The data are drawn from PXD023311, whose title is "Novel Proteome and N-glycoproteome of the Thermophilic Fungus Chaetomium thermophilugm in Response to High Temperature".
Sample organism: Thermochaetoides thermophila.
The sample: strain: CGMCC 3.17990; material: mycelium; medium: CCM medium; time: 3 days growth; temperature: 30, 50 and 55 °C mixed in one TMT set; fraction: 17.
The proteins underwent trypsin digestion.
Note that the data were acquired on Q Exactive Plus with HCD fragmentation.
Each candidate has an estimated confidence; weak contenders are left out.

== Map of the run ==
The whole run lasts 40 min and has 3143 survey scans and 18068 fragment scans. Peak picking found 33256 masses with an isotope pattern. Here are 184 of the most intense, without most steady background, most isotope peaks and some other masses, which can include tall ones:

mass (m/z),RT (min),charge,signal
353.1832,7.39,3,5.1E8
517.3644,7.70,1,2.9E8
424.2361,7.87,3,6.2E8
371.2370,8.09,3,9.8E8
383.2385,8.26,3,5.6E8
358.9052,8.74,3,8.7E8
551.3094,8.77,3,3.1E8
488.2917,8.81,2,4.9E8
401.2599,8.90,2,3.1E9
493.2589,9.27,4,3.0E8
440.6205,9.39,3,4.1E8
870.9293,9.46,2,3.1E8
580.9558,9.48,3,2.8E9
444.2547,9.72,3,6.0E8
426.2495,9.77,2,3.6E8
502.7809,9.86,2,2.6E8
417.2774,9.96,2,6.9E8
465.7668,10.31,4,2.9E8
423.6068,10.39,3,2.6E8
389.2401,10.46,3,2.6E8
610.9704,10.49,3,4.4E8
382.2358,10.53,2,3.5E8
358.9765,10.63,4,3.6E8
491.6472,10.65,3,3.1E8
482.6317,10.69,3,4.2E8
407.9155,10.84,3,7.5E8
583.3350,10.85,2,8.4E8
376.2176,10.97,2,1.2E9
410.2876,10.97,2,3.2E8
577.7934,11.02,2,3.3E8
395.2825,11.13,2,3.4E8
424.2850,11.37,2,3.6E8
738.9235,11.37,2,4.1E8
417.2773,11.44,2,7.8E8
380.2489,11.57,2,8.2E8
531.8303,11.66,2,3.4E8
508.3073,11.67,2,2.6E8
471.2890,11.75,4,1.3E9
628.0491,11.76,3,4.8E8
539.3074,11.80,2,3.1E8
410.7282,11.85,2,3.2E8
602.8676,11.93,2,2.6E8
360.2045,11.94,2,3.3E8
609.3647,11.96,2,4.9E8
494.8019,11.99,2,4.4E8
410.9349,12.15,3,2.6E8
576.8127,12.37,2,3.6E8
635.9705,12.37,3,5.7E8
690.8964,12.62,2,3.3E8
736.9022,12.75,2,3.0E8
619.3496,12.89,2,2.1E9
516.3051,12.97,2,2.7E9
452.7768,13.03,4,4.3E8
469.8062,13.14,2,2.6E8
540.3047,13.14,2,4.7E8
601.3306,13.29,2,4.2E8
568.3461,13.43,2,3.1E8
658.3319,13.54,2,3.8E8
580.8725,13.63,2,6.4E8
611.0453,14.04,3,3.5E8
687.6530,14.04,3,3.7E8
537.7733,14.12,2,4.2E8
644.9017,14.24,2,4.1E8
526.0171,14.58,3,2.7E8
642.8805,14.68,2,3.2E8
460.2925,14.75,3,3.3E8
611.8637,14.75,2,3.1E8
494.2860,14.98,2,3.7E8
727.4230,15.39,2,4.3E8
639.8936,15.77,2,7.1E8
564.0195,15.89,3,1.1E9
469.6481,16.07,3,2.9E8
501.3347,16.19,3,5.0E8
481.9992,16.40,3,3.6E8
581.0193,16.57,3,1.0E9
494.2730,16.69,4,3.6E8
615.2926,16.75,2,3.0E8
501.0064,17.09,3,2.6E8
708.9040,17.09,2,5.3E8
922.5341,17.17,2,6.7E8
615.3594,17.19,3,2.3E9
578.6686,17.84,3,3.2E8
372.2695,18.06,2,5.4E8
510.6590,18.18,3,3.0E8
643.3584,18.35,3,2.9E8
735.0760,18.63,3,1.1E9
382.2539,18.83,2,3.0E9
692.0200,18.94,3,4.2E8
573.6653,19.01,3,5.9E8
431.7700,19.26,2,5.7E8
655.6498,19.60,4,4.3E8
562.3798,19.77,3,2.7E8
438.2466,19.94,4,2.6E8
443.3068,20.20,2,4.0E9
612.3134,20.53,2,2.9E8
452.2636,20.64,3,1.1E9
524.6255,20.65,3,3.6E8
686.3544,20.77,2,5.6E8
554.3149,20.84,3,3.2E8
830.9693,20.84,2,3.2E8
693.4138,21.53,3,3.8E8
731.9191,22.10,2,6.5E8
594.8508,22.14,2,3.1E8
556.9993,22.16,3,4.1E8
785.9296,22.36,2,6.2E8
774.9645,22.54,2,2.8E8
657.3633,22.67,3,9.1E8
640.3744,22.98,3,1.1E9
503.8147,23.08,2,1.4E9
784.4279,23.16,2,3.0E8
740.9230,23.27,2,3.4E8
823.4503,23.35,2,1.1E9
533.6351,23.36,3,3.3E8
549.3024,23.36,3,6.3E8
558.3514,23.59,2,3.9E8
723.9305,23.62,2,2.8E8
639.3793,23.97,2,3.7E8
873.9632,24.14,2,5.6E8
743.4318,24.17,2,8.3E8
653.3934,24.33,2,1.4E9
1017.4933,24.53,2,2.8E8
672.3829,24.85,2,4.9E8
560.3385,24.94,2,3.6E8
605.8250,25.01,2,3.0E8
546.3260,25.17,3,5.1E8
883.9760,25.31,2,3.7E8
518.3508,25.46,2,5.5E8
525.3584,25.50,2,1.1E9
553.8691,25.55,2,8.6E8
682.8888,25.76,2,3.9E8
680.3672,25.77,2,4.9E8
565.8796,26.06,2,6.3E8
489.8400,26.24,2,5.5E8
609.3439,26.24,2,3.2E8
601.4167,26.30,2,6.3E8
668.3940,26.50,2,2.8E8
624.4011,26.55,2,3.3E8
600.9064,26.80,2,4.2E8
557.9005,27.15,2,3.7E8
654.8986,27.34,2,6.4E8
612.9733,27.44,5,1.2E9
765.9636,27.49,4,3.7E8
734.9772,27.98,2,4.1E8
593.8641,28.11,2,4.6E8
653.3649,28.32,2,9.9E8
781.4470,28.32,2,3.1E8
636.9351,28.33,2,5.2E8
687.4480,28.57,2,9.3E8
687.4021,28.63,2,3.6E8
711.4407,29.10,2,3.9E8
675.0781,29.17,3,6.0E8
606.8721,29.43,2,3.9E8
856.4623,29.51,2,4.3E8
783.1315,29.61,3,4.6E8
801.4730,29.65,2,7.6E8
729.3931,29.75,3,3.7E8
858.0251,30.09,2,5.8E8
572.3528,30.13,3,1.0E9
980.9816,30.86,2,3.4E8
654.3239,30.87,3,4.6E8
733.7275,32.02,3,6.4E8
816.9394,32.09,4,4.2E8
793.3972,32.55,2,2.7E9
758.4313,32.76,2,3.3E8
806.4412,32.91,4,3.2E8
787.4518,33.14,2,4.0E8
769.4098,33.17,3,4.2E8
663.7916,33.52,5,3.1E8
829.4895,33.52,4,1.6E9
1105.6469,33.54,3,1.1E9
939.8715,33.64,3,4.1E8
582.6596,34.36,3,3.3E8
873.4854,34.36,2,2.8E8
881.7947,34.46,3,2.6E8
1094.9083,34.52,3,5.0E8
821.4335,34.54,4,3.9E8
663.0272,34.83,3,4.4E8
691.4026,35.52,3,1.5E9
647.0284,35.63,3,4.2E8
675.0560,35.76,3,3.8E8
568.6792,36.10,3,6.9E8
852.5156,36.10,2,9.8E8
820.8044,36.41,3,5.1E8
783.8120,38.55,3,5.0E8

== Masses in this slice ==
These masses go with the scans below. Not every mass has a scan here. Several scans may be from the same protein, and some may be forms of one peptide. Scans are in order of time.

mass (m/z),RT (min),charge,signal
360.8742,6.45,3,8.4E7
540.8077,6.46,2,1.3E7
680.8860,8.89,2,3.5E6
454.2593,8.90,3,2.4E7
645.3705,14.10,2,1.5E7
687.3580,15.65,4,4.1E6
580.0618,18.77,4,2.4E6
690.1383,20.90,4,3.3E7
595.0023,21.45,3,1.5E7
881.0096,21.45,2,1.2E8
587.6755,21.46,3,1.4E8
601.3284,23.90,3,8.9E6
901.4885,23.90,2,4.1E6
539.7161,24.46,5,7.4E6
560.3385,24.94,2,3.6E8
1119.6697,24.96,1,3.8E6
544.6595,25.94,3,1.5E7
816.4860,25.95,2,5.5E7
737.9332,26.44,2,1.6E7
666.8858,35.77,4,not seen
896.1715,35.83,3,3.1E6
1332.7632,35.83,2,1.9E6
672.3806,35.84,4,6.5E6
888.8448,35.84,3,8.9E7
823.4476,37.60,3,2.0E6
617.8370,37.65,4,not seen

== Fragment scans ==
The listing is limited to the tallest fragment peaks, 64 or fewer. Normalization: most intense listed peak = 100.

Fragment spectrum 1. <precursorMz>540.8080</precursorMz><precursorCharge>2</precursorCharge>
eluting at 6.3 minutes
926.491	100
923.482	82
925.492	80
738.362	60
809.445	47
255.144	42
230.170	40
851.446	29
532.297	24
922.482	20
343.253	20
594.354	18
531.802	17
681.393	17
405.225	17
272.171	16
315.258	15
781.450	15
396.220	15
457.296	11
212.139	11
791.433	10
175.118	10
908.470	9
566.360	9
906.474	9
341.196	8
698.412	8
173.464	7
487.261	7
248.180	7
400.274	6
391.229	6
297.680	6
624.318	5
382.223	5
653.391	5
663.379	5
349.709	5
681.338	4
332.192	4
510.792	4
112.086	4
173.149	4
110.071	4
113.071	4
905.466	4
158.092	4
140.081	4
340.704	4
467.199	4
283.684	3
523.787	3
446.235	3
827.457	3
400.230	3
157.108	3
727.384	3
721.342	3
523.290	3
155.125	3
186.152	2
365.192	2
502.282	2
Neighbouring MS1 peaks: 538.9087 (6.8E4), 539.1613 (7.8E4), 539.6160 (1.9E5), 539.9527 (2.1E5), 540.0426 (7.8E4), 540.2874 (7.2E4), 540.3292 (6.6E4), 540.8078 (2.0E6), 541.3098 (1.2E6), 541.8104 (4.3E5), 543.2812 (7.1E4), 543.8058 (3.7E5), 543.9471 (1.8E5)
Fragment assignments: 110.071: imm(H), 112.086: imm(R-NH3), 157.108: y1-H2O+, 158.092: y1-NH3+, 175.118: y1+, 230.170: whole tag, 255.144: y2-NH3+, 272.171: y2+, 297.680: b4++, 315.258: a1+, 332.192: b5-H2O++, 341.196: b5++, 343.253: b1+, 396.220: b6-H2O++, 400.230: y3+, 400.274: b2+, 405.225: b6++, 457.296: b3+, 487.261: y4+, 531.802: prec-H2O++, 532.297: prec-NH3++, 566.360: a4+, 594.354: b4+, 624.318: y5+, 663.379: b5-H2O+, 681.338: y6+, 738.362: y7+, 781.450: a6+, 791.433: b6-H2O+, 809.445: b6+
Peptide matches:
1. [+229.1629]-LGGHSQPR (0.99)
From: fumarate reductase (NADH) (CTHT_0054940, G0SBV6, Chaetomium thermophilum)

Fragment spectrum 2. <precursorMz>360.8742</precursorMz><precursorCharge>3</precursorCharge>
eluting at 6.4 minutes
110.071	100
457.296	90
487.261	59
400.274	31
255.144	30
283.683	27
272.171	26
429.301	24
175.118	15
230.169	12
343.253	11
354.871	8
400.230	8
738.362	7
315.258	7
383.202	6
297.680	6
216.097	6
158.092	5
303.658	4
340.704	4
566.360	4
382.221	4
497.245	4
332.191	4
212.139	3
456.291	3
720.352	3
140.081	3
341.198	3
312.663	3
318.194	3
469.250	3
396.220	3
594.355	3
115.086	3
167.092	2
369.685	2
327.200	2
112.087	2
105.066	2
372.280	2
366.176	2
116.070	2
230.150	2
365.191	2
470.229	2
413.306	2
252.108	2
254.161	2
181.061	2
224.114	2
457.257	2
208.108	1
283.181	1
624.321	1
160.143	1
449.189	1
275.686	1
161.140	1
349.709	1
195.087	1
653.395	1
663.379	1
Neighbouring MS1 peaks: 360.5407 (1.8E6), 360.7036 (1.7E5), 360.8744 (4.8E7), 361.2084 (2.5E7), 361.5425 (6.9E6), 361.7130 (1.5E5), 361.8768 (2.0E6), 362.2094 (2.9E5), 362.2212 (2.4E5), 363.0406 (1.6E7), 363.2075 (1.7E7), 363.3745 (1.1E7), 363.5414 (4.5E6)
Same neutral mass as scan 1, in a different charge state and at about the same time. The peaks in common include that scan's b4++, b5++, y1+, y2+, y3+, y4+, y5+ and y7+.
Fragment assignments: 110.071: imm(H), 112.087: imm(R-NH3), 158.092: y1-NH3+, 167.092: int GH-CO, 175.118: y1+, 195.087: int GH, 216.097: int SQ, 230.169: whole tag, 252.108: int GGH, 254.161: y2-H2O+, 255.144: y2-NH3+, 272.171: y2+, 297.680: b4++, 303.658: y5-H2O++, 312.663: y5++, 315.258: a1+, 332.191: b5-H2O++, 341.198: b5++, 343.253: b1+, 354.871: prec-H2O+++, 369.685: y7++, 372.280: a2+, 382.221: y3-H2O+, 383.202: y3-NH3+, 396.220: b6-H2O++, 400.230: y3+, 400.274: b2+, 429.301: a3+, 457.296: b3+, 469.250: y4-H2O+, 487.261: y4+, 566.360: a4+, 594.355: b4+, 624.321: y5+, 663.379: b5-H2O+, 720.352: y7-H2O+, 738.362: y7+
Peptide matches:
1. [+229.1629]-LGGHSQPR (0.99)
From: fumarate reductase (NADH) (CTHT_0054940, G0SBV6, Chaetomium thermophilum)

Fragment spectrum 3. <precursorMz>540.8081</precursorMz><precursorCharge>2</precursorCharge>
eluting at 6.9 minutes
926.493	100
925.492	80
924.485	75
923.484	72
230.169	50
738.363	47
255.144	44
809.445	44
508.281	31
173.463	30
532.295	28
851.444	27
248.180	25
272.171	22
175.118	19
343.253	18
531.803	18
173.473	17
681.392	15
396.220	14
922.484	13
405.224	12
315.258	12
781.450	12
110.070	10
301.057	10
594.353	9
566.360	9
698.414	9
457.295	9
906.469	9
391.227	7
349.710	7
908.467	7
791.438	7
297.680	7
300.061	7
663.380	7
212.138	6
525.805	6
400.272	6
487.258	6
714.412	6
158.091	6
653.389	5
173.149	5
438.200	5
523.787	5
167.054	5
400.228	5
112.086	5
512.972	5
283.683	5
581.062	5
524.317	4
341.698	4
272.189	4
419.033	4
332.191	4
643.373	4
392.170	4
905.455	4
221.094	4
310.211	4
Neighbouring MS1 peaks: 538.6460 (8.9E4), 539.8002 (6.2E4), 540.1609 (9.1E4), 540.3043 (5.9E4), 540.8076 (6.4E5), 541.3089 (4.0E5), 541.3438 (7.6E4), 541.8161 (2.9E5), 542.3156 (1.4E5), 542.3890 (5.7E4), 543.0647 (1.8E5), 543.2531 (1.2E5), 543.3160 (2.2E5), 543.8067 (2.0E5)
The same precursor as scan 1. The peaks in common include scan 1's b4++, b6+, b6++, y1+, y2+, y3+, y4+ and y7+.
Fragment assignments: 110.070: imm(H), 112.086: imm(R-NH3), 158.091: y1-NH3+, 175.118: y1+, 230.169: whole tag, 255.144: y2-NH3+, 272.171: y2+, 297.680: b4++, 315.258: a1+, 332.191: b5-H2O++, 343.253: b1+, 396.220: b6-H2O++, 400.228: y3+, 400.272: b2+, 405.224: b6++, 457.295: b3+, 487.258: y4+, 531.803: prec-H2O++, 532.295: prec-NH3++, 566.360: a4+, 594.353: b4+, 653.389: a5+, 663.380: b5-H2O+, 681.392: b5+, 738.363: y7+, 781.450: a6+, 791.438: b6-H2O+, 809.445: b6+
Peptide matches:
1. [+229.1629]-LGGHSQPR (0.99)
From: fumarate reductase (NADH) (CTHT_0054940, G0SBV6, Chaetomium thermophilum)

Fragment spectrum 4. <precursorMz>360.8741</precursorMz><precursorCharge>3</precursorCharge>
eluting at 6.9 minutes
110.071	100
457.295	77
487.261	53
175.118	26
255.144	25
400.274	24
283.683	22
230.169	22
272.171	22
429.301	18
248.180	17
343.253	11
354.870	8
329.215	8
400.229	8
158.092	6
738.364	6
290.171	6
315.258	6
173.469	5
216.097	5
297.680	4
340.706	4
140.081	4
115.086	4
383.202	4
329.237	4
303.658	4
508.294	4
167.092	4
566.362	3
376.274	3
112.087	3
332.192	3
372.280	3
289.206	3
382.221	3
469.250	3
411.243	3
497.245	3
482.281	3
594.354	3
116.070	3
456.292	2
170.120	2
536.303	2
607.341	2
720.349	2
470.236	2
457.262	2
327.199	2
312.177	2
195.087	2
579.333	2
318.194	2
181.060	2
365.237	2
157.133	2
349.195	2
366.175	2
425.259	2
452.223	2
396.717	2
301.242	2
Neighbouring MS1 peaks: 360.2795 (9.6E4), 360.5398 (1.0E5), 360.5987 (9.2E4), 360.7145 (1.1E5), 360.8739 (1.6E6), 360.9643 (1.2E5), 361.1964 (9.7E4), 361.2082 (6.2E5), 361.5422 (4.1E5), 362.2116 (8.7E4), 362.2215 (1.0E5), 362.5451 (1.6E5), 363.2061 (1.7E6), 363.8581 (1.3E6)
Same precursor as scan 2. Shared peaks include that scan's b3+, b4+, b4++, y1+, y2+, y3+, y4+ and y7+.
Fragment assignments: 110.071: imm(H), 112.087: imm(R-NH3), 158.092: y1-NH3+, 167.092: int GH-CO, 175.118: y1+, 195.087: int GH, 216.097: int SQ, 230.169: whole tag, 255.144: y2-NH3+, 272.171: y2+, 297.680: b4++, 303.658: y5-H2O++, 315.258: a1+, 332.192: b5-H2O++, 343.253: b1+, 354.870: prec-H2O+++, 372.280: a2+, 382.221: y3-H2O+, 383.202: y3-NH3+, 396.717: b6-NH3++, 400.229: y3+, 400.274: b2+, 429.301: a3+, 457.295: b3+, 469.250: y4-H2O+, 470.236: y4-NH3+, 487.261: y4+, 566.362: a4+, 594.354: b4+, 720.349: y7-H2O+, 738.364: y7+
Peptide matches:
1. [+229.1629]-LGGHSQPR (0.99)
From: fumarate reductase (NADH) (CTHT_0054940, G0SBV6, Chaetomium thermophilum)

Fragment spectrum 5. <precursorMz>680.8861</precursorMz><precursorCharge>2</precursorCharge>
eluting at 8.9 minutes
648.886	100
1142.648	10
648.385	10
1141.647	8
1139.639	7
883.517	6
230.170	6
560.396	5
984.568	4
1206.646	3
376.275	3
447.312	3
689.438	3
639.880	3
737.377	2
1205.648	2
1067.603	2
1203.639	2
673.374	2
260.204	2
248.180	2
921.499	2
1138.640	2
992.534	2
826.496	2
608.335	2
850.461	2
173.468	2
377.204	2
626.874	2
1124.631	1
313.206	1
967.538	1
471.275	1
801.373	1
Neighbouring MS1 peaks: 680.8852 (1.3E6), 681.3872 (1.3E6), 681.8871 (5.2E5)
Fragment assignments: 230.170: whole tag, 376.275: y1+, 377.204: b1+, 447.312: y2+, 471.275: b3-CH4SO+, 560.396: y3+, 608.335: b4-CH4SO+, 648.886: prec-CH4SO++, 689.438: y4+, 737.377: b5-CH4SO+, 801.373: b5+, 826.496: y5+, 850.461: b6-CH4SO+, 883.517: y6+, 921.499: b7-CH4SO+, 967.538: y7-NH3+, 984.568: y7+
Peptide matches:
1. [+229.1629]-M[+15.9949]TGHELAK[+229.1629] (0.90)
From: fumarate reductase (NADH) (CTHT_0054940, G0SBV6, Chaetomium thermophilum)

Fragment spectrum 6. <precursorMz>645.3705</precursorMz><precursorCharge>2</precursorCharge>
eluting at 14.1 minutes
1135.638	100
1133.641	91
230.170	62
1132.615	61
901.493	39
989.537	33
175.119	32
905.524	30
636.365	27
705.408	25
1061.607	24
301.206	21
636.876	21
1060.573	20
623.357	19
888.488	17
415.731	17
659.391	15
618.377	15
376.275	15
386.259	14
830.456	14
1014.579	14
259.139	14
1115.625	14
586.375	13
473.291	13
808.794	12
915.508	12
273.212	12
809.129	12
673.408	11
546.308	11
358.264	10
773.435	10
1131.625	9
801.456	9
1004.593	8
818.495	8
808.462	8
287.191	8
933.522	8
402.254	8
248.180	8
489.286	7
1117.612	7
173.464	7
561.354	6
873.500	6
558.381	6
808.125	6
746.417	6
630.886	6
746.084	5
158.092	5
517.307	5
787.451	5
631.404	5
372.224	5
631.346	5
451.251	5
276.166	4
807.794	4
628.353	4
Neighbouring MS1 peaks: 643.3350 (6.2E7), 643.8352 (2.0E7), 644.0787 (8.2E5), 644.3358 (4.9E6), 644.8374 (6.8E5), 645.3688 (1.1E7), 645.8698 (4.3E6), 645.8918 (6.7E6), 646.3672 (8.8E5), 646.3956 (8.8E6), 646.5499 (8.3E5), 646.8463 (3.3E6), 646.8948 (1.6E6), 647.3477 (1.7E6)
Fragment assignments: 158.092: y1-NH3+, 175.119: y1+, 230.170: whole tag, 259.139: y2-NH3+, 273.212: a1+, 276.166: y2+, 301.206: b1+, 372.224: y3-NH3+, 402.254: b2+, 489.286: b3+, 517.307: y5+, 546.308: b4+, 631.346: y6+, 636.365: prec-H2O++, 659.391: b5+, 773.435: b6+, 801.456: y8+, 830.456: b7+, 873.500: a8+, 888.488: y9+, 901.493: b8+, 989.537: y10+, 1014.579: b9+, 1115.625: b10+
Peptide matches:
1. [+229.1629]-ATSGINGALTR (0.99)
From: fumarate reductase (NADH) (CTHT_0054940, G0SBV6, Chaetomium thermophilum)
Another precursor seems to contribute: [+229.1629]-GVSLSGGQK[+229.1629] (2+), giving 376.275: y1+, 386.259: b2+, 473.291: b3+, 561.354: y3+, 586.375: b4+, 618.377: y4+, 673.408: b5+, 705.408: y5+, 787.451: b7+, 818.495: y6+, 905.524: y7+, 915.508: b8+, 1004.593: y8+

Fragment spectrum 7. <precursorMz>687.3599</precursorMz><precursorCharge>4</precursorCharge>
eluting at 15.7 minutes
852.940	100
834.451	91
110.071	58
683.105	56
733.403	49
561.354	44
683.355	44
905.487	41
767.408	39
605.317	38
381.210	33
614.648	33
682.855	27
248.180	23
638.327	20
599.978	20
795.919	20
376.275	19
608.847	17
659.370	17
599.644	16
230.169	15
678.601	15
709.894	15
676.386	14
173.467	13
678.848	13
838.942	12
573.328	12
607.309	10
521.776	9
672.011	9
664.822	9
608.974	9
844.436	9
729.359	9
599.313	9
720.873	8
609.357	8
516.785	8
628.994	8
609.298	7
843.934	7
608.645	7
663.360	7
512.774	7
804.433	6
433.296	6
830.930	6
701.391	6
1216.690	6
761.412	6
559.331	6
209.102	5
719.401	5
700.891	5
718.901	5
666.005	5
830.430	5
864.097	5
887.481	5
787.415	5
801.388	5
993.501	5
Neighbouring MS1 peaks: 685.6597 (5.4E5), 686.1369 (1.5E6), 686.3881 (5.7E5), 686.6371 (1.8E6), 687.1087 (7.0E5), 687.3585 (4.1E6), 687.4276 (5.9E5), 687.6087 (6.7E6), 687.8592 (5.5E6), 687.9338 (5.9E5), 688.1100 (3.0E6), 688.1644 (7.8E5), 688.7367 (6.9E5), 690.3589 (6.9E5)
Fragment assignments: 110.071: imm(H), 209.102: int HA, 230.169: whole tag, 376.275: y1+, 381.210: b4++, 512.774: y8-H2O++, 516.785: b7++, 521.776: y8++, 561.354: y3+, 573.328: b8++, 607.309: y10++, 608.847: b9++, 614.648: b15+++, 628.994: y17+++, 638.327: b16+++, 659.370: b10++, 664.822: y11++, 672.011: b17+++, 676.386: y4+, 682.855: prec-H2O++++, 683.105: prec-NH3++++, 683.355: prec-NH3++++ M+1, 700.891: b11-H2O++, 701.391: b11-H2O++ M+1, 709.894: b11++, 729.359: b19+++, 733.403: y5+, 761.412: b4+, 767.408: b12++, 795.919: b13++, 801.388: y14++, 834.451: y6+, 843.934: b14-H2O++, 844.436: b14-H2O++ M+1, 852.940: b14++, 887.481: y7-H2O+, 905.487: y7+, 993.501: y18++, 1216.690: b9+
Peptide matches:
1. [+229.1629]-YRPDTLGLATTN[+0.9840]GNHATGDGQK[+229.1629] (0.99)
From: fumarate reductase (NADH) (CTHT_0054940, G0SBV6, Chaetomium thermophilum)

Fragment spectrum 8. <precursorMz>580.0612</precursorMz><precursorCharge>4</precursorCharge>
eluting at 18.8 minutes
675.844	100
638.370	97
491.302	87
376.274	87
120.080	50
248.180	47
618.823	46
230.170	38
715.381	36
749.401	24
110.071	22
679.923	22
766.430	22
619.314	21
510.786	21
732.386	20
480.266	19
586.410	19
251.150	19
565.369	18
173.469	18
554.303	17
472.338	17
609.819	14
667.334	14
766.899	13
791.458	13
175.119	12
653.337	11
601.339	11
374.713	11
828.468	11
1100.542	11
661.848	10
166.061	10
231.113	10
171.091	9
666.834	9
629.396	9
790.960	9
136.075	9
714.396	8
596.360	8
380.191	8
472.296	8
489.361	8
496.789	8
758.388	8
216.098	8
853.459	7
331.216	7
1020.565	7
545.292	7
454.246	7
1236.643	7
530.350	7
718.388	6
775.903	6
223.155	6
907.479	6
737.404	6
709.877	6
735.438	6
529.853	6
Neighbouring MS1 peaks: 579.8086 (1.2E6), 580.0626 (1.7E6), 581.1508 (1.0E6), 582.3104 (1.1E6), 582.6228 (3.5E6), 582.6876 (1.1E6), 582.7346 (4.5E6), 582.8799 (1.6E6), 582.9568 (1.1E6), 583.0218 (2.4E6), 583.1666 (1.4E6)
Fragment assignments: 110.071: imm(H), 120.080: imm(F), 216.098: int SQ, 230.170: whole tag, 374.713: y4-H2O++, 376.274: y1+, 454.246: b6++, 491.302: y2+, 510.786: b7++, 545.292: b8-H2O++, 554.303: b8++, 609.819: b9-H2O++, 618.823: b9++, 638.370: y3+, 666.834: b10-H2O++, 667.334: b10-NH3++, 675.844: b10++, 732.386: b11++, 749.401: y4-NH3+, 766.430: y4+, 766.899: b12-H2O++, 775.903: b12++, 853.459: y5+, 907.479: b6+, 1020.565: b7+, 1236.643: b9+
Peptide matches:
1. [+229.1629]-IHESPNLSENLSQFDK[+229.1629] via the M+1 peak (0.98)
From: peptidylprolyl isomerase (CTHT_0030680, G0S447, Chaetomium thermophilum)

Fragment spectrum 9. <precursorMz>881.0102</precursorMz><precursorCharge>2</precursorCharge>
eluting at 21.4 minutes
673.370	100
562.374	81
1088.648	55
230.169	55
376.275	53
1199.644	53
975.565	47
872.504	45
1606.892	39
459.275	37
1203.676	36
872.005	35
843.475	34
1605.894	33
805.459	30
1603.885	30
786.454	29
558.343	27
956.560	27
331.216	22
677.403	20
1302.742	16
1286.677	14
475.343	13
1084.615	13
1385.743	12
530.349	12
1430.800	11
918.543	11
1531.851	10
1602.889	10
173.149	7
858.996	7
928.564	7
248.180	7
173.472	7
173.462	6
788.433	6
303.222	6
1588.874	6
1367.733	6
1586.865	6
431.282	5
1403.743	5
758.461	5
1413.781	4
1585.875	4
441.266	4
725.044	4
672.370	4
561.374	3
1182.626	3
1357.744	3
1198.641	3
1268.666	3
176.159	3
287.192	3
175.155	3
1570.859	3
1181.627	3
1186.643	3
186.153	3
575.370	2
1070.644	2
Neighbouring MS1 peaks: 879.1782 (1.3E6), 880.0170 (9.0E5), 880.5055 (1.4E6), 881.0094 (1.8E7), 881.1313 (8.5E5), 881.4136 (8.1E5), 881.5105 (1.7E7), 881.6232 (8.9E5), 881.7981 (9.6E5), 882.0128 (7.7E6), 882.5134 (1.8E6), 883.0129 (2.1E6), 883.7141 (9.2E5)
Fragment assignments: 230.169: whole tag, 303.222: a1+, 331.216: b1+, 376.275: y1+, 431.282: a2+, 441.266: b2-H2O+, 459.275: b2+, 475.343: y2+, 530.349: a3+, 558.343: b3+, 562.374: y3+, 673.370: b4+, 677.403: y4+, 758.461: a5+, 786.454: b5+, 788.433: y5-NH3+, 805.459: y5+, 843.475: b6+, 872.005: prec-H2O++, 872.504: prec-NH3++, 918.543: y6+, 928.564: a7+, 956.560: b7+, 975.565: y7+, 1070.644: y8-H2O+, 1084.615: b8+, 1088.648: y8+, 1181.627: b9-H2O+, 1182.626: b9-NH3+, 1186.643: y9-NH3+, 1199.644: b9+, 1203.676: y9+, 1268.666: b10-H2O+, 1286.677: b10+, 1302.742: y10+, 1357.744: a11+, 1367.733: b11-H2O+, 1385.743: b11+, 1413.781: y11-NH3+, 1430.800: y11+
Peptide matches:
1. [+229.1629]-TQVDLGIQDSVK[+229.1629] (0.99)
From: fumarate reductase (NADH) (CTHT_0054940, G0SBV6, Chaetomium thermophilum)

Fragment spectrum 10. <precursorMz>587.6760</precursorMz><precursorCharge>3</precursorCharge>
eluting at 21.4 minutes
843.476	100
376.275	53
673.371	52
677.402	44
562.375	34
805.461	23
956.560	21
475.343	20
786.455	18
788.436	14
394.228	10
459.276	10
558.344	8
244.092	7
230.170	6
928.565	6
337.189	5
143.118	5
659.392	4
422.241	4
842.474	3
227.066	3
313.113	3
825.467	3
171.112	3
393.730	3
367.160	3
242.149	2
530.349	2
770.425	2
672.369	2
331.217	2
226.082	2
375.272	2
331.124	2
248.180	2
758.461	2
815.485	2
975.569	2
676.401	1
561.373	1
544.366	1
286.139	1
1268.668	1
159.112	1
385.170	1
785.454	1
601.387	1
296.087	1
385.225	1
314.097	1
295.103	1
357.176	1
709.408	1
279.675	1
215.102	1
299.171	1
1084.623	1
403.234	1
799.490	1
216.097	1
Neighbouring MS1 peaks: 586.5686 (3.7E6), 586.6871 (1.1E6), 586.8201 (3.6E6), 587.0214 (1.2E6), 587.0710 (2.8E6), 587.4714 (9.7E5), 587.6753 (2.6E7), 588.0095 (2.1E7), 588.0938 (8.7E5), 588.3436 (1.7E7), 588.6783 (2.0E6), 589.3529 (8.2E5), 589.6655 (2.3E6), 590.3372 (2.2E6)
Same neutral mass as scan 9, in a different charge state and at about the same time. Shared peaks include that scan's b7+, b8+, y1+, y2+, y3+, y4+, y5+ and y7+.
Fragment assignments: 143.118: int LG-CO, 171.112: int LG, 215.102: int VD, 216.097: int QD-CO, 230.170: whole tag, 242.149: int IQ, 244.092: int QD, 286.139: int DLG, 299.171: int GIQ, 313.113: int QDS-H2O, 331.124: int QDS, 331.217: b1+, 357.176: int IQD, 376.275: y1+, 394.228: y5-H2O++, 403.234: y5++, 459.276: b2+, 475.343: y2+, 530.349: a3+, 544.366: y3-H2O+, 558.344: b3+, 562.375: y3+, 659.392: y4-H2O+, 673.371: b4+, 677.402: y4+, 758.461: a5+, 786.455: b5+, 788.436: y5-NH3+, 805.461: y5+, 815.485: a6+, 825.467: b6-H2O+, 843.476: b6+, 928.565: a7+, 956.560: b7+, 975.569: y7+, 1084.623: b8+, 1268.668: b10-H2O+
Peptide matches:
1. [+229.1629]-TQVDLGIQDSVK[+229.1629] (0.99)
From: fumarate reductase (NADH) (CTHT_0054940, G0SBV6, Chaetomium thermophilum)

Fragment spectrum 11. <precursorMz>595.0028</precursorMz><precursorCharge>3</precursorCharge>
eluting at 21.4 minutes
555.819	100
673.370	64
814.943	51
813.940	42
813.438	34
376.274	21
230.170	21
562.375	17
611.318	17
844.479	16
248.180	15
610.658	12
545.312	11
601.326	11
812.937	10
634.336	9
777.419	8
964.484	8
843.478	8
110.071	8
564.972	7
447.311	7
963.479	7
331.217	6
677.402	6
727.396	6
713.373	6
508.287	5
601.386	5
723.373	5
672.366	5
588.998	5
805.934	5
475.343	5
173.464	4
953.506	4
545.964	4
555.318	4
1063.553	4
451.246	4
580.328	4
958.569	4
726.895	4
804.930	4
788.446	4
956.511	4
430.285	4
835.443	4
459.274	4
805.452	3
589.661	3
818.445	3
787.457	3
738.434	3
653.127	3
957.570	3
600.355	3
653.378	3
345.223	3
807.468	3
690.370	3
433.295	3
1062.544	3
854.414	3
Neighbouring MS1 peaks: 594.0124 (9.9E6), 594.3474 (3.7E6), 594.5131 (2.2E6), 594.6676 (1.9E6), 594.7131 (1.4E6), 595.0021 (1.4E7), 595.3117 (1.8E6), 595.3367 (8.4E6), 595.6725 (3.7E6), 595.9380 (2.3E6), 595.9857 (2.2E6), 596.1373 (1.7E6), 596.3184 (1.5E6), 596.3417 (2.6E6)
Fragment assignments: no assignments
Peptide matches: unassigned

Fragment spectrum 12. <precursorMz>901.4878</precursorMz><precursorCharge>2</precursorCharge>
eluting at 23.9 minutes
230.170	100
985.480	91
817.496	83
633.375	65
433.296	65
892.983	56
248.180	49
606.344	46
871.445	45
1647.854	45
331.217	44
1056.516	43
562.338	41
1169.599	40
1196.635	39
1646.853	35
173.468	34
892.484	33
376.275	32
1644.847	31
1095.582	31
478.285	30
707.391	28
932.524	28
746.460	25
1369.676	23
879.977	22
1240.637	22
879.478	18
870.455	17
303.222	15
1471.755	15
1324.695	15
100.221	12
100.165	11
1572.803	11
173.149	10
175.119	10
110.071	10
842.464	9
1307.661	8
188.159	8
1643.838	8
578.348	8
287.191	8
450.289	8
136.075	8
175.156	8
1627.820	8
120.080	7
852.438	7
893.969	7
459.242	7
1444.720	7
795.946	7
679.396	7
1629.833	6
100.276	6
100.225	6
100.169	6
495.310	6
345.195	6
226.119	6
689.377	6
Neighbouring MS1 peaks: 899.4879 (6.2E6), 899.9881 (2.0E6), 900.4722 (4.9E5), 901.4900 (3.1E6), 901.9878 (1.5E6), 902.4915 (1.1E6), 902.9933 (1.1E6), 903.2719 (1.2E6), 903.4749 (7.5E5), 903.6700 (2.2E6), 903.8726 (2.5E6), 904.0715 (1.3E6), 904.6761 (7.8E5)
Fragment assignments: 120.080: imm(F), 136.075: imm(Y), 230.170: whole tag, 303.222: a1+, 331.217: b1+, 376.275: y1+, 433.296: y2+, 450.289: a2+, 478.285: b2+, 562.338: y3+, 578.348: a3+, 606.344: b3+, 633.375: y4+, 679.396: a4+, 689.377: b4-H2O+, 707.391: b4+, 746.460: y5+, 817.496: y6+, 842.464: a5+, 852.438: b5-H2O+, 870.455: b5+, 892.484: prec-H2O++, 892.983: prec-NH3++, 932.524: y7+, 985.480: b6+, 1056.516: b7+, 1095.582: y8+, 1169.599: b8+, 1196.635: y9+, 1240.637: b9+, 1307.661: y10-NH3+, 1324.695: y10+, 1369.676: b10+, 1471.755: y11+
Peptide matches:
1. [+229.1629]-TFQTYN[+0.9840]AIAEGK[+229.1629] (0.99)
From: fumarate reductase (NADH) (CTHT_0054940, G0SBV6, Chaetomium thermophilum)

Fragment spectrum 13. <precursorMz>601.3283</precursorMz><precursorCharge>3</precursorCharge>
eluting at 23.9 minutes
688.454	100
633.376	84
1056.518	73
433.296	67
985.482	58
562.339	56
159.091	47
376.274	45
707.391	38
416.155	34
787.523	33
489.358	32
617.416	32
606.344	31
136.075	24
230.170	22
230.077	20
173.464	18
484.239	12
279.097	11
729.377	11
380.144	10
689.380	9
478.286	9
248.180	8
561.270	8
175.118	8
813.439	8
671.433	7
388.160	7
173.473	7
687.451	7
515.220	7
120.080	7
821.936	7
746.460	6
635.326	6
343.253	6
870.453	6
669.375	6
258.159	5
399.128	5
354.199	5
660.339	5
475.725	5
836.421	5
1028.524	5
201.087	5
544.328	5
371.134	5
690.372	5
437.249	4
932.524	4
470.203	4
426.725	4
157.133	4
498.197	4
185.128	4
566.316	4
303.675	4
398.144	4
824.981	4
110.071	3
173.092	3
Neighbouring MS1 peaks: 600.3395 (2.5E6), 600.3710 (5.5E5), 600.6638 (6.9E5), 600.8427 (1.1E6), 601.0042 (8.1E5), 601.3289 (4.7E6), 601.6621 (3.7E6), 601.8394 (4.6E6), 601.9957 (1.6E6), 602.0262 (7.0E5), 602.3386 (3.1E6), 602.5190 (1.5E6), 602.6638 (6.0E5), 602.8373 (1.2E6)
Same neutral mass as scan 12, in a different charge state and at about the same time. Shared peaks include scan 12's b6+, b7+, y1+, y2+, y3+, y4+, y5+ and y7+.
Fragment assignments: 120.080: imm(F), 136.075: imm(Y), 157.133: int AI-CO, 173.092: int AE-CO, 185.128: int AI, 201.087: int AE, 230.170: whole tag, 279.097: int YN[+0.9840], 376.274: y1+, 380.144: int TYN[+0.9840], 433.296: y2+, 478.286: b2+, 544.328: y3-H2O+, 562.339: y3+, 606.344: b3+, 633.376: y4+, 689.380: b4-H2O+, 707.391: b4+, 746.460: y5+, 870.453: b5+, 932.524: y7+, 985.482: b6+, 1028.524: a7+, 1056.518: b7+
Peptide matches:
1. [+229.1629]-TFQTYN[+0.9840]AIAEGK[+229.1629] (0.99)
From: fumarate reductase (NADH) (CTHT_0054940, G0SBV6, Chaetomium thermophilum)

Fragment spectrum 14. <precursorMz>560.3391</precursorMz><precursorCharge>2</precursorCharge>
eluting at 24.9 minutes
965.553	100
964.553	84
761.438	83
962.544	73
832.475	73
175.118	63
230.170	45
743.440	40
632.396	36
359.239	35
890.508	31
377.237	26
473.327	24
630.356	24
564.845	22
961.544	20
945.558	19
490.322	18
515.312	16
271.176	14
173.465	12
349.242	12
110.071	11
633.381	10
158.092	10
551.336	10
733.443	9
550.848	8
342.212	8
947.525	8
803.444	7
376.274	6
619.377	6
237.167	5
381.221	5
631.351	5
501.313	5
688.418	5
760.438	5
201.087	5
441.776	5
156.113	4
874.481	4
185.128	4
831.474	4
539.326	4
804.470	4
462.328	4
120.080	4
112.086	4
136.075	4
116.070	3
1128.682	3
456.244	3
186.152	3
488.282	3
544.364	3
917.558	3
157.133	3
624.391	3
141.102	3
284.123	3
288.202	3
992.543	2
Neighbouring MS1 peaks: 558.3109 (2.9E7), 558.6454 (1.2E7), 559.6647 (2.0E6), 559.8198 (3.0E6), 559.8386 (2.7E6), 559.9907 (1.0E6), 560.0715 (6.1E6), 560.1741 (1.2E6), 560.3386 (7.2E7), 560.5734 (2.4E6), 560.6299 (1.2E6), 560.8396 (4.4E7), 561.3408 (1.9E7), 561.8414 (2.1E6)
Fragment assignments: 112.086: imm(R-NH3), 120.080: imm(F), 157.133: int LA-CO, 158.092: y1-NH3+, 175.118: y1+, 185.128: int LA, 201.087: int AE, 230.170: whole tag, 271.176: y2-NH3+, 288.202: y2+, 342.212: y3-NH3+, 349.242: a1+, 359.239: y3+, 377.237: b1+, 462.328: a2+, 488.282: y4+, 490.322: b2+, 551.336: prec-H2O++, 630.356: y6+, 632.396: b4+, 733.443: a5+, 743.440: y7+, 761.438: b5+, 832.475: b6+, 917.558: a7+, 945.558: b7+
Peptide matches:
1. [+229.1629]-FLAAEALR (0.99)
From: fumarate reductase (NADH) (CTHT_0054940, G0SBV6, Chaetomium thermophilum)

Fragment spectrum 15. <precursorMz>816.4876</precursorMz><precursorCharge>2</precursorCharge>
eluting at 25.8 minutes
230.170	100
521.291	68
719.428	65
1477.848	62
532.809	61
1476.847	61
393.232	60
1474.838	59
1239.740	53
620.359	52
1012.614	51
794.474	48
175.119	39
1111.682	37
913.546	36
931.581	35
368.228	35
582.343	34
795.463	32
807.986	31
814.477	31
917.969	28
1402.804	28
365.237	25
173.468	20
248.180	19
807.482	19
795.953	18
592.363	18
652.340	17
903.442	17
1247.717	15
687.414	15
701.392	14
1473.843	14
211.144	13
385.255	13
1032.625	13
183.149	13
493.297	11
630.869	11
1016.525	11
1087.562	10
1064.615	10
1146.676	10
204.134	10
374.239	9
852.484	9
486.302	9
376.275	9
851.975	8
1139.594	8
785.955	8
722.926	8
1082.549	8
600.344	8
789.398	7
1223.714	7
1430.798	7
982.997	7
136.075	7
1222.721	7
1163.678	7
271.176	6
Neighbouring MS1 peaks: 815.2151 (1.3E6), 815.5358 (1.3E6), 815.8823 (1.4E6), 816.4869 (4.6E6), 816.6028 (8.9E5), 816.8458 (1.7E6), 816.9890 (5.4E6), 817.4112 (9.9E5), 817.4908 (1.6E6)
Fragment assignments: 136.075: imm(Y), 175.119: y1+, 183.149: int PL-CO, 211.144: int PL, 230.170: whole tag, 271.176: y2-NH3+, 365.237: a1+, 368.228: y3-NH3+, 385.255: y3+, 393.232: b1+, 486.302: y4+, 493.297: a2+, 521.291: b2+, 592.363: a3+, 600.344: y5+, 620.359: b3+, 701.392: y6+, 719.428: b4+, 807.482: prec-H2O++, 807.986: prec-H2O++ M+1, 814.477: y7+, 913.546: y8+, 931.581: b6+, 1012.614: y9+, 1032.625: b7+, 1111.682: y10+, 1146.676: b8+, 1222.721: y11-NH3+, 1223.714: y11-NH3+ M+1, 1239.740: y11+, 1247.717: b9+
Peptide matches:
1. [+229.1629]-YQVVVLTNTPLR (0.99)
From: peptidylprolyl isomerase (CTHT_0030680, G0S447, Chaetomium thermophilum)

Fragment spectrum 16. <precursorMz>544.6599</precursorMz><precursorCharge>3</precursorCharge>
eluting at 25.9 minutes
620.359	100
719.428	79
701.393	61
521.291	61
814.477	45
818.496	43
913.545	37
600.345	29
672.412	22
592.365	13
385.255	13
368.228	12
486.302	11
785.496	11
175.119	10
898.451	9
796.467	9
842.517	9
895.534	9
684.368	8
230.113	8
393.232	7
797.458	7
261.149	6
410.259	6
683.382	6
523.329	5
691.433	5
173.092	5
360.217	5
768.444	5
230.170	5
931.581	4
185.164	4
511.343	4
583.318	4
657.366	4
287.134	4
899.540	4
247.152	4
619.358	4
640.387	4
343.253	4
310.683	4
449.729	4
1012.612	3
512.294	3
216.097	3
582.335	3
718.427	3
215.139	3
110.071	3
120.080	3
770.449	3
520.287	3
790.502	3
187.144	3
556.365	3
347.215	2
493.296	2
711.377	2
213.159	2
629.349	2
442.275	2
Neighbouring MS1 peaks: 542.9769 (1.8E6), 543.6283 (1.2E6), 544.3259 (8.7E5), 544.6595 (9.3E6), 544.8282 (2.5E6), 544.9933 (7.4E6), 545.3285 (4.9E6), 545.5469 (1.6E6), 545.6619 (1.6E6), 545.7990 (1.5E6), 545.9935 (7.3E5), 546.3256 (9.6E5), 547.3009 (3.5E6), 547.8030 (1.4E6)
The same neutral mass as scan 15, in a different charge state and at about the same time. Recurring here: scan 15's y1+, y3+, y4+, y5+, y6+, y7+, y8+ and y9+.
Fragment assignments: 175.119: y1+, 185.164: int VL-CO, 187.144: int LT-CO, 213.159: int VL, 215.139: int LT, 216.097: int TN, 230.170: whole tag, 368.228: y3-NH3+, 385.255: y3+, 393.232: b1+, 486.302: y4+, 493.296: a2+, 521.291: b2+, 582.335: y5-H2O+, 583.318: y5-NH3+, 592.365: a3+, 600.345: y5+, 620.359: b3+, 683.382: y6-H2O+, 684.368: y6-NH3+, 691.433: a4+, 701.393: y6+, 719.428: b4+, 790.502: a5+, 796.467: y7-H2O+, 814.477: y7+, 818.496: b5+, 895.534: y8-H2O+, 913.545: y8+, 931.581: b6+, 1012.612: y9+
Peptide matches:
1. [+229.1629]-YQVVVLTNTPLR (0.99)
From: peptidylprolyl isomerase (CTHT_0030680, G0S447, Chaetomium thermophilum)

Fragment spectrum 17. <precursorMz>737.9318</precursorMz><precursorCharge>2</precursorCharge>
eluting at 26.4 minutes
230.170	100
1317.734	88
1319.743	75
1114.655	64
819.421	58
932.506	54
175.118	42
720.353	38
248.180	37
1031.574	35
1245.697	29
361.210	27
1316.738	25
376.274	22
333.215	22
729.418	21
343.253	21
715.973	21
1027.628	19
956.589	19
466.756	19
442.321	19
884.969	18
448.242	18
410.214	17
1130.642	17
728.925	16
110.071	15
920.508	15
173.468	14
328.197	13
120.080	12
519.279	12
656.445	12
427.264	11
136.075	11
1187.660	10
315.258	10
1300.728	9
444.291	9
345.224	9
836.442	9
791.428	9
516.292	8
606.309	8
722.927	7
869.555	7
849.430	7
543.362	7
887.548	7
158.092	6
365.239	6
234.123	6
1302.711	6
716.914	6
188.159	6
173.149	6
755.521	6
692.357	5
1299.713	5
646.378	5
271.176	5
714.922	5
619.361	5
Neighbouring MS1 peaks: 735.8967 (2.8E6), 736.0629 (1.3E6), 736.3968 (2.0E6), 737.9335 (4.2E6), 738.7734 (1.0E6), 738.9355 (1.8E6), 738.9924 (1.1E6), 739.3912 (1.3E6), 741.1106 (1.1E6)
Fragment assignments: 158.092: y1-NH3+, 175.118: y1+, 230.170: whole tag, 271.176: y2-NH3+, 328.197: y3-NH3+, 333.215: a1+, 345.224: y3+, 361.210: b1+, 427.264: y4-NH3+, 444.291: y4+, 448.242: b2+, 519.279: b3+, 543.362: y5+, 606.309: b4+, 656.445: y6+, 692.357: a5+, 720.353: b5+, 728.925: prec-H2O++, 729.418: prec-NH3++, 791.428: a6+, 819.421: b6+, 869.555: y8+, 932.506: b7+, 956.589: y9+, 1027.628: y10+, 1031.574: b8+, 1114.655: y11+, 1130.642: b9+, 1187.660: b10+
Peptide matches:
1. [+229.1629]-MSASNVLVVGLR (0.99)
From: peptidylprolyl isomerase (CTHT_0030680, G0S447, Chaetomium thermophilum)

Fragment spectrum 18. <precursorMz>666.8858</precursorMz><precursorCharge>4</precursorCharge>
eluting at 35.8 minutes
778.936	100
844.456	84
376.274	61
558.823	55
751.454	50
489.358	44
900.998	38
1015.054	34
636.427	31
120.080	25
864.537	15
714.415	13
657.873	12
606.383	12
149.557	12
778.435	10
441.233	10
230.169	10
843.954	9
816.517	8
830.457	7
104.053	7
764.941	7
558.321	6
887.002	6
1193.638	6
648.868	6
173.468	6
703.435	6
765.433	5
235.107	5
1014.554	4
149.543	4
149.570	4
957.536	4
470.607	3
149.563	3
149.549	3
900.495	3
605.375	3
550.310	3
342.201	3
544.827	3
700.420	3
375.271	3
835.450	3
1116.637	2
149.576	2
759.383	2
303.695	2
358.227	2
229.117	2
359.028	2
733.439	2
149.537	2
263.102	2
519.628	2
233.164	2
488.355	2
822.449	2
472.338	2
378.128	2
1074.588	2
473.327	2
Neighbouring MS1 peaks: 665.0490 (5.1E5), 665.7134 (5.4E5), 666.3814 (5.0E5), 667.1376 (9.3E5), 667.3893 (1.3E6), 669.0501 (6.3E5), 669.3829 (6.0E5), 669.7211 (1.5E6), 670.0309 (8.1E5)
Fragment assignments: 104.053: imm(M), 120.080: imm(F), 229.117: int LD, 230.169: whole tag, 235.107: int DF-CO, 263.102: int DF, 342.201: int LLD, 358.227: b1+, 376.274: y1+, 441.233: int PTLE, 489.358: y2+, 550.310: b6-NH3++, 558.823: b6++, 636.427: y3+, 648.868: b8-H2O++, 657.873: b8++, 714.415: b9++, 733.439: y4-H2O+, 751.454: y4+, 759.383: b5+, 778.936: b10++, 835.450: b11-H2O++, 844.456: b11++, 864.537: y5+, 900.998: b12++, 957.536: b13++, 1015.054: b14++, 1116.637: b6+
Peptide matches:
1. [+229.1629]-QTGNEK[+229.1629]PTLEMLLDFLK[+229.1629] (0.99)
From: peptidylprolyl isomerase (CTHT_0030680, G0S447, Chaetomium thermophilum)

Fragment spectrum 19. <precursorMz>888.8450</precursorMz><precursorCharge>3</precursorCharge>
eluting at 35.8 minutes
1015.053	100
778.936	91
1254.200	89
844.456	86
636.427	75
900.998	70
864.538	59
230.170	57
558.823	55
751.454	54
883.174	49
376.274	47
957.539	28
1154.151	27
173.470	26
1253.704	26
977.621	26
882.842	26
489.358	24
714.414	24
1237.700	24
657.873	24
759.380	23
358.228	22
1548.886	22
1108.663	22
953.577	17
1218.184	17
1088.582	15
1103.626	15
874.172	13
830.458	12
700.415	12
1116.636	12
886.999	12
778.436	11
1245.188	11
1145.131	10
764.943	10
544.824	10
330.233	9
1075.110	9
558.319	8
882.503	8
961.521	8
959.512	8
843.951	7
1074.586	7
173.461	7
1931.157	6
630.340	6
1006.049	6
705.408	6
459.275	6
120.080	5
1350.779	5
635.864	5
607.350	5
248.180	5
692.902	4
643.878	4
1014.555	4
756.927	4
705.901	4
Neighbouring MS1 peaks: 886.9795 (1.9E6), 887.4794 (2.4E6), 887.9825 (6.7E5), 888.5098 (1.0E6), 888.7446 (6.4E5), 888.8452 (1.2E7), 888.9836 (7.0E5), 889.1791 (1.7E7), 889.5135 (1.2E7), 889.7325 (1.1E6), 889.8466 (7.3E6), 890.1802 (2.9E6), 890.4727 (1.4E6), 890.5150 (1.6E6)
The same neutral mass as scan 18, in a different charge state and at about the same time. The peaks in common include that scan's b12++, b13++, b14++, y1+, y2+, y3+, y4+ and y5+.
Fragment assignments: 120.080: imm(F), 230.170: whole tag, 330.233: a1+, 358.228: b1+, 376.274: y1+, 459.275: b2+, 489.358: y2+, 558.823: b6++, 607.350: b7++, 630.340: b4+, 636.427: y3+, 657.873: b8++, 705.408: b9-H2O++, 705.901: b9-NH3++, 714.414: b9++, 751.454: y4+, 759.380: b5+, 778.936: b10++, 844.456: b11++, 864.538: y5+, 882.842: prec-H2O+++, 883.174: prec-NH3+++, 900.998: b12++, 953.577: y12++, 957.539: b13++, 977.621: y6+, 1006.049: b14-H2O++, 1015.053: b14++, 1075.110: y14++, 1088.582: b15++, 1103.626: y15++, 1108.663: y7+, 1116.636: b6+, 1145.131: b16++, 1154.151: y16++, 1237.700: y8+, 1350.779: y9+, 1548.886: y11+
Peptide matches:
1. [+229.1629]-QTGNEK[+229.1629]PTLEMLLDFLK[+229.1629] (0.99)
From: peptidylprolyl isomerase (CTHT_0030680, G0S447, Chaetomium thermophilum)

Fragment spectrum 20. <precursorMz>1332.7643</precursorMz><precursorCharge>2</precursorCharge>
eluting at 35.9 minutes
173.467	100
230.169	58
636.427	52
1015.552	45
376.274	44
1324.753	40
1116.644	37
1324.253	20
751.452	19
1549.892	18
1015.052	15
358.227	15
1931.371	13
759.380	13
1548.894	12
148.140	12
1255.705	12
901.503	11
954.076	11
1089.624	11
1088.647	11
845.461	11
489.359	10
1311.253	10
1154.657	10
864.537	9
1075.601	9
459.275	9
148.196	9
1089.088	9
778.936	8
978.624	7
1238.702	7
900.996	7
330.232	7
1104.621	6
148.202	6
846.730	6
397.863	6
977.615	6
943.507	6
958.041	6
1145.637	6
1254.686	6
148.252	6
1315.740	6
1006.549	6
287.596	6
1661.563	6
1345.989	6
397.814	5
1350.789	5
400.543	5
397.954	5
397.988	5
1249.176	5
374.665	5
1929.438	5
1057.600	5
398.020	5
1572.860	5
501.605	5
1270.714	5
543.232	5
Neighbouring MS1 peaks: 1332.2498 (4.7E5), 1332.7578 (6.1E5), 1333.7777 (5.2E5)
Same neutral mass as scan 18, at another charge and at about the same time. Recurring here: that scan's b10++, b12++, b14++, y1+, y2+, y3+, y4+ and y5+.
Fragment assignments: 230.169: whole tag, 330.232: a1+, 358.227: b1+, 376.274: y1+, 459.275: b2+, 489.359: y2+, 636.427: y3+, 751.452: y4+, 759.380: b5+, 778.936: b10++, 864.537: y5+, 900.996: b12++, 901.503: b12++ M+1, 977.615: y6+, 978.624: y6+ M+1, 1015.052: b14++, 1088.647: a6+, 1116.644: b6+, 1145.637: y16-NH3++, 1324.253: prec-NH3++, 1324.753: prec-NH3++ M+1, 1350.789: y9+, 1548.894: y11+, 1549.892: y11+ M+1
Peptide matches:
1. [+229.1629]-QTGNEK[+229.1629]PTLEMLLDFLK[+229.1629] (0.99)
From: peptidylprolyl isomerase (CTHT_0030680, G0S447, Chaetomium thermophilum)

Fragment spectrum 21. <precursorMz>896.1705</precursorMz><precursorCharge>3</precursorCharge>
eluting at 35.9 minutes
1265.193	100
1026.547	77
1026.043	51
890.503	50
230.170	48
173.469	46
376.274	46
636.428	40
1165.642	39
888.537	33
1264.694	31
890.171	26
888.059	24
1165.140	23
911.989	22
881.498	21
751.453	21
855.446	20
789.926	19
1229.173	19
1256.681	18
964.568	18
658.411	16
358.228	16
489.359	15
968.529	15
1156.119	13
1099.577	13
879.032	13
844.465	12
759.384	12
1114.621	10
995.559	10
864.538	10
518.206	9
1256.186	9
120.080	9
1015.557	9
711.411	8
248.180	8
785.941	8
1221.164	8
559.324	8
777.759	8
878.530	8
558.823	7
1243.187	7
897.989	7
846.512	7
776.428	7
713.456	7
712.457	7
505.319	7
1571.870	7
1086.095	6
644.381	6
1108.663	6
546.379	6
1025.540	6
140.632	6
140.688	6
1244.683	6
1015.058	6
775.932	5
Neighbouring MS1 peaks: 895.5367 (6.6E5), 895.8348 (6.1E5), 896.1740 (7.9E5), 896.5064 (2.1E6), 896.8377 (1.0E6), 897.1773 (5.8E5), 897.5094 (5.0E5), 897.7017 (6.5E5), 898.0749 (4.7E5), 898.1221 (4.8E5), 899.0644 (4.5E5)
Against scan 18, the neutral mass is about 21.98 Da heavier. The peaks in common include scan 18's b1+, b5+, b6++, y1+, y2+, y3+, y4+ and y5+. Moved by the same mass, divided by the ion's charge: that scan's b10++ to 789.926, b11++ to 855.446, b12++ to 911.989, b13++ to 968.529, b14++ to 1026.043.
Fragment assignments: 120.080: imm(F), 230.170: whole tag, 358.228: b1+, 376.274: y1+, 489.359: y2+, 558.823: b6++, 559.324: b6++ M+1, 636.428: y3+, 751.453: y4+, 759.384: b5+, 785.941: y11++, 789.926: b10++, 855.446: b11++, 864.538: y5+, 890.171: prec-H2O+++, 890.503: prec-NH3+++, 911.989: b12++, 964.568: y12++, 968.529: b13++, 1026.043: b14++, 1026.547: b14++ M+1, 1099.577: b15++, 1108.663: y7+, 1114.621: y15++, 1156.119: b16++, 1165.140: y16++, 1165.642: y16++ M+1
Peptide matches:
1. [+229.1629]-QTGNEK[+229.1629]PTLEMLLDFLK[+229.1629] with a sodium ion in place of a proton (+21.982 Da) (unlocalised) (0.90)
From: peptidylprolyl isomerase (CTHT_0030680, G0S447, Chaetomium thermophilum)

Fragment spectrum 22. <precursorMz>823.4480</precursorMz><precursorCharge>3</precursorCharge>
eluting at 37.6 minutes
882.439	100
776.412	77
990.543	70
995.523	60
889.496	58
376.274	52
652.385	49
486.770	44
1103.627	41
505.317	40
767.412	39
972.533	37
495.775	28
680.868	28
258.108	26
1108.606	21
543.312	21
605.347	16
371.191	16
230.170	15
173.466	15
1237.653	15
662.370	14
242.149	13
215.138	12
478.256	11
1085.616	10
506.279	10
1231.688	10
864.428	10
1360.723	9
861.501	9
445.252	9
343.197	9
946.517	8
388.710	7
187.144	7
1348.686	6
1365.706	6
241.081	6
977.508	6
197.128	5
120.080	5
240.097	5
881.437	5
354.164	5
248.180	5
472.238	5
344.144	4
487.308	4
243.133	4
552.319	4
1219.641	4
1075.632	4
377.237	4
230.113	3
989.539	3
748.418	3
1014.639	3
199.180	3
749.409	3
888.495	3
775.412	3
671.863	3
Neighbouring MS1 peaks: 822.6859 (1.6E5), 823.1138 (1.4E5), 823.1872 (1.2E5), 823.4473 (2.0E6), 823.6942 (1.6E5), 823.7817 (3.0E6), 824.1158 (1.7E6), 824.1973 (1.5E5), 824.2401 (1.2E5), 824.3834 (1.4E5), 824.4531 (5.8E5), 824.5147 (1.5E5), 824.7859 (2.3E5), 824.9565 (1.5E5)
Fragment assignments: 120.080: imm(F), 187.144: int IT-CO, 197.128: int IT-H2O, 215.138: int IT, 230.113: int QE-CO, 230.170: whole tag, 240.097: int QE-H2O, 242.149: int LQ, 243.133: int EL, 258.108: int QE, 343.197: int TLQ, 344.144: int LDD, 371.191: int LQE, 376.274: y1+, 377.237: b1+, 472.238: int TLQE, 487.308: y2-H2O+, 505.317: y2+, 506.279: b2+, 605.347: b3+, 652.385: y3+, 662.370: b4+, 748.418: a5+, 767.412: y4+, 776.412: b5+, 861.501: a6+, 864.428: y5-H2O+, 882.439: y5+, 889.496: b6+, 972.533: b7-H2O+, 977.508: y6-H2O+, 990.543: b7+, 995.523: y6+, 1075.632: a8+, 1085.616: b8-H2O+, 1103.627: b8+, 1108.606: y7+, 1219.641: y8-H2O+, 1231.688: b9+, 1237.653: y8+, 1348.686: y9-NH3+, 1360.723: b10+, 1365.706: y9+
Peptide matches:
1. [+229.1629]-FEVGNITLQELLDDFEK[+229.1629] (0.99)
From: peptidylprolyl isomerase (CTHT_0030680, G0S447, Chaetomium thermophilum)

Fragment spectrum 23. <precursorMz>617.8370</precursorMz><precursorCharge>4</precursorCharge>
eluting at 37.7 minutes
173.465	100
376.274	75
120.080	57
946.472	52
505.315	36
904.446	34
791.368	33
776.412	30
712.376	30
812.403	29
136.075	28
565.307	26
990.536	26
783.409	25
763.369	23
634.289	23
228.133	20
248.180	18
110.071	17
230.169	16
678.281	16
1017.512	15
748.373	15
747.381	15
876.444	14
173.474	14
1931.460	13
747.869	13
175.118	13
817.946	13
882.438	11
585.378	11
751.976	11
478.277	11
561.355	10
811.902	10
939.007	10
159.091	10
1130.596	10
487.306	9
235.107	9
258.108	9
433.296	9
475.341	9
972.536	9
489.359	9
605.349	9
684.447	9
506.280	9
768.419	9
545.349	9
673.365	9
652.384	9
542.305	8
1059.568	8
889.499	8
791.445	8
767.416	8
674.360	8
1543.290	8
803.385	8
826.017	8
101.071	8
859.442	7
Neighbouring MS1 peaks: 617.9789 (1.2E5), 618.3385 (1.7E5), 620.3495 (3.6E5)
The same neutral mass as scan 22, in a different charge state and at about the same time. Recurring here: that scan's b5+, b6+, b7+, y1+, y2+, y3+, y4+ and y5+.
Fragment assignments: 101.071: imm(Q), 120.080: imm(F), 230.169: whole tag, 376.274: y1+, 487.306: y2-H2O+, 505.315: y2+, 506.280: b2+, 605.349: b3+, 652.384: y3+, 674.360: y9-H2O++, 767.416: y4+, 776.412: b5+, 882.438: y5+, 889.499: b6+, 972.536: b7-H2O+, 990.536: b7+
Peptide matches:
1. [+229.1629]-FEVGNITLQELLDDFEK[+229.1629] (0.99)
From: peptidylprolyl isomerase (CTHT_0030680, G0S447, Chaetomium thermophilum)

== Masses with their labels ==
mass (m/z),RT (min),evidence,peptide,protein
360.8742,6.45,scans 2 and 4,[+229.1629]-LGGHSQPR,fumarate reductase (NADH) (G0SBV6)
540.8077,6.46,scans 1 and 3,[+229.1629]-LGGHSQPR,fumarate reductase (NADH) (G0SBV6)
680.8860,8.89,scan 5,[+229.1629]-M[+15.9949]TGHELAK[+229.1629],fumarate reductase (NADH) (G0SBV6)
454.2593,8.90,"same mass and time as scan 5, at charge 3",[+229.1629]-M[+15.9949]TGHELAK[+229.1629],fumarate reductase (NADH) (G0SBV6)
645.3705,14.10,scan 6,[+229.1629]-ATSGINGALTR,fumarate reductase (NADH) (G0SBV6)
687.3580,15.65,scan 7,[+229.1629]-YRPDTLGLATTN[+0.9840]GNHATGDGQK[+229.1629],fumarate reductase (NADH) (G0SBV6)
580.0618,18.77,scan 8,[+229.1629]-IHESPNLSENLSQFDK[+229.1629] via the M+1 peak,peptidylprolyl isomerase (G0S447)
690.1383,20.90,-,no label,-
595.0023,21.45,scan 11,no label,-
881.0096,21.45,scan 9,[+229.1629]-TQVDLGIQDSVK[+229.1629],fumarate reductase (NADH) (G0SBV6)
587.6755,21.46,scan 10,[+229.1629]-TQVDLGIQDSVK[+229.1629],fumarate reductase (NADH) (G0SBV6)
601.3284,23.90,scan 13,[+229.1629]-TFQTYN[+0.9840]AIAEGK[+229.1629],fumarate reductase (NADH) (G0SBV6)
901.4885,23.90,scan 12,[+229.1629]-TFQTYN[+0.9840]AIAEGK[+229.1629],fumarate reductase (NADH) (G0SBV6)
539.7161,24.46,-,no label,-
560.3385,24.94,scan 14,[+229.1629]-FLAAEALR,fumarate reductase (NADH) (G0SBV6)
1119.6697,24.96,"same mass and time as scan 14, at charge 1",[+229.1629]-FLAAEALR,fumarate reductase (NADH) (G0SBV6)
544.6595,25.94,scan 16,[+229.1629]-YQVVVLTNTPLR,peptidylprolyl isomerase (G0S447)
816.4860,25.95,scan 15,[+229.1629]-YQVVVLTNTPLR,peptidylprolyl isomerase (G0S447)
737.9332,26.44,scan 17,[+229.1629]-MSASNVLVVGLR,peptidylprolyl isomerase (G0S447)
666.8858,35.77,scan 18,[+229.1629]-QTGNEK[+229.1629]PTLEMLLDFLK[+229.1629],peptidylprolyl isomerase (G0S447)
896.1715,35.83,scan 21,[+229.1629]-QTGNEK[+229.1629]PTLEMLLDFLK[+229.1629] with a sodium ion in place of a proton (+21.982 Da); the site is not settled,peptidylprolyl isomerase (G0S447)
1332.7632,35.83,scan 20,[+229.1629]-QTGNEK[+229.1629]PTLEMLLDFLK[+229.1629],peptidylprolyl isomerase (G0S447)
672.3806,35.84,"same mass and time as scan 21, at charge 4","[+229.1629]-QTGNEK[+229.1629]PTLEMLLDFLK[+229.1629], carrying a sodium ion in place of a proton (+21.982 Da) at an undetermined site",peptidylprolyl isomerase (G0S447)
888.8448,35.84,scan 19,[+229.1629]-QTGNEK[+229.1629]PTLEMLLDFLK[+229.1629],peptidylprolyl isomerase (G0S447)
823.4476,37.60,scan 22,[+229.1629]-FEVGNITLQELLDDFEK[+229.1629],peptidylprolyl isomerase (G0S447)
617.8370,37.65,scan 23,[+229.1629]-FEVGNITLQELLDDFEK[+229.1629],peptidylprolyl isomerase (G0S447)

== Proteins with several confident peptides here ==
- Scans 1, 2, 3, 4, 5, 6, 7, 9, 10, 12, 13 and 14: 7 peptides of fumarate reductase (NADH) (CTHT_0054940, G0SBV6, Chaetomium thermophilum). These scans cover residues 45-67, 114-121, 210-231, 265-272, 339-346 and 358-369 of its 624 residues.
- Scans 8, 15, 16, 17, 18, 19, 20, 21, 22 and 23: 5 peptides of peptidylprolyl isomerase (CTHT_0030680, G0S447, Chaetomium thermophilum). These scans cover residues 193-204, 269-296, 801-817 and 1089-1105 of its 1181 residues.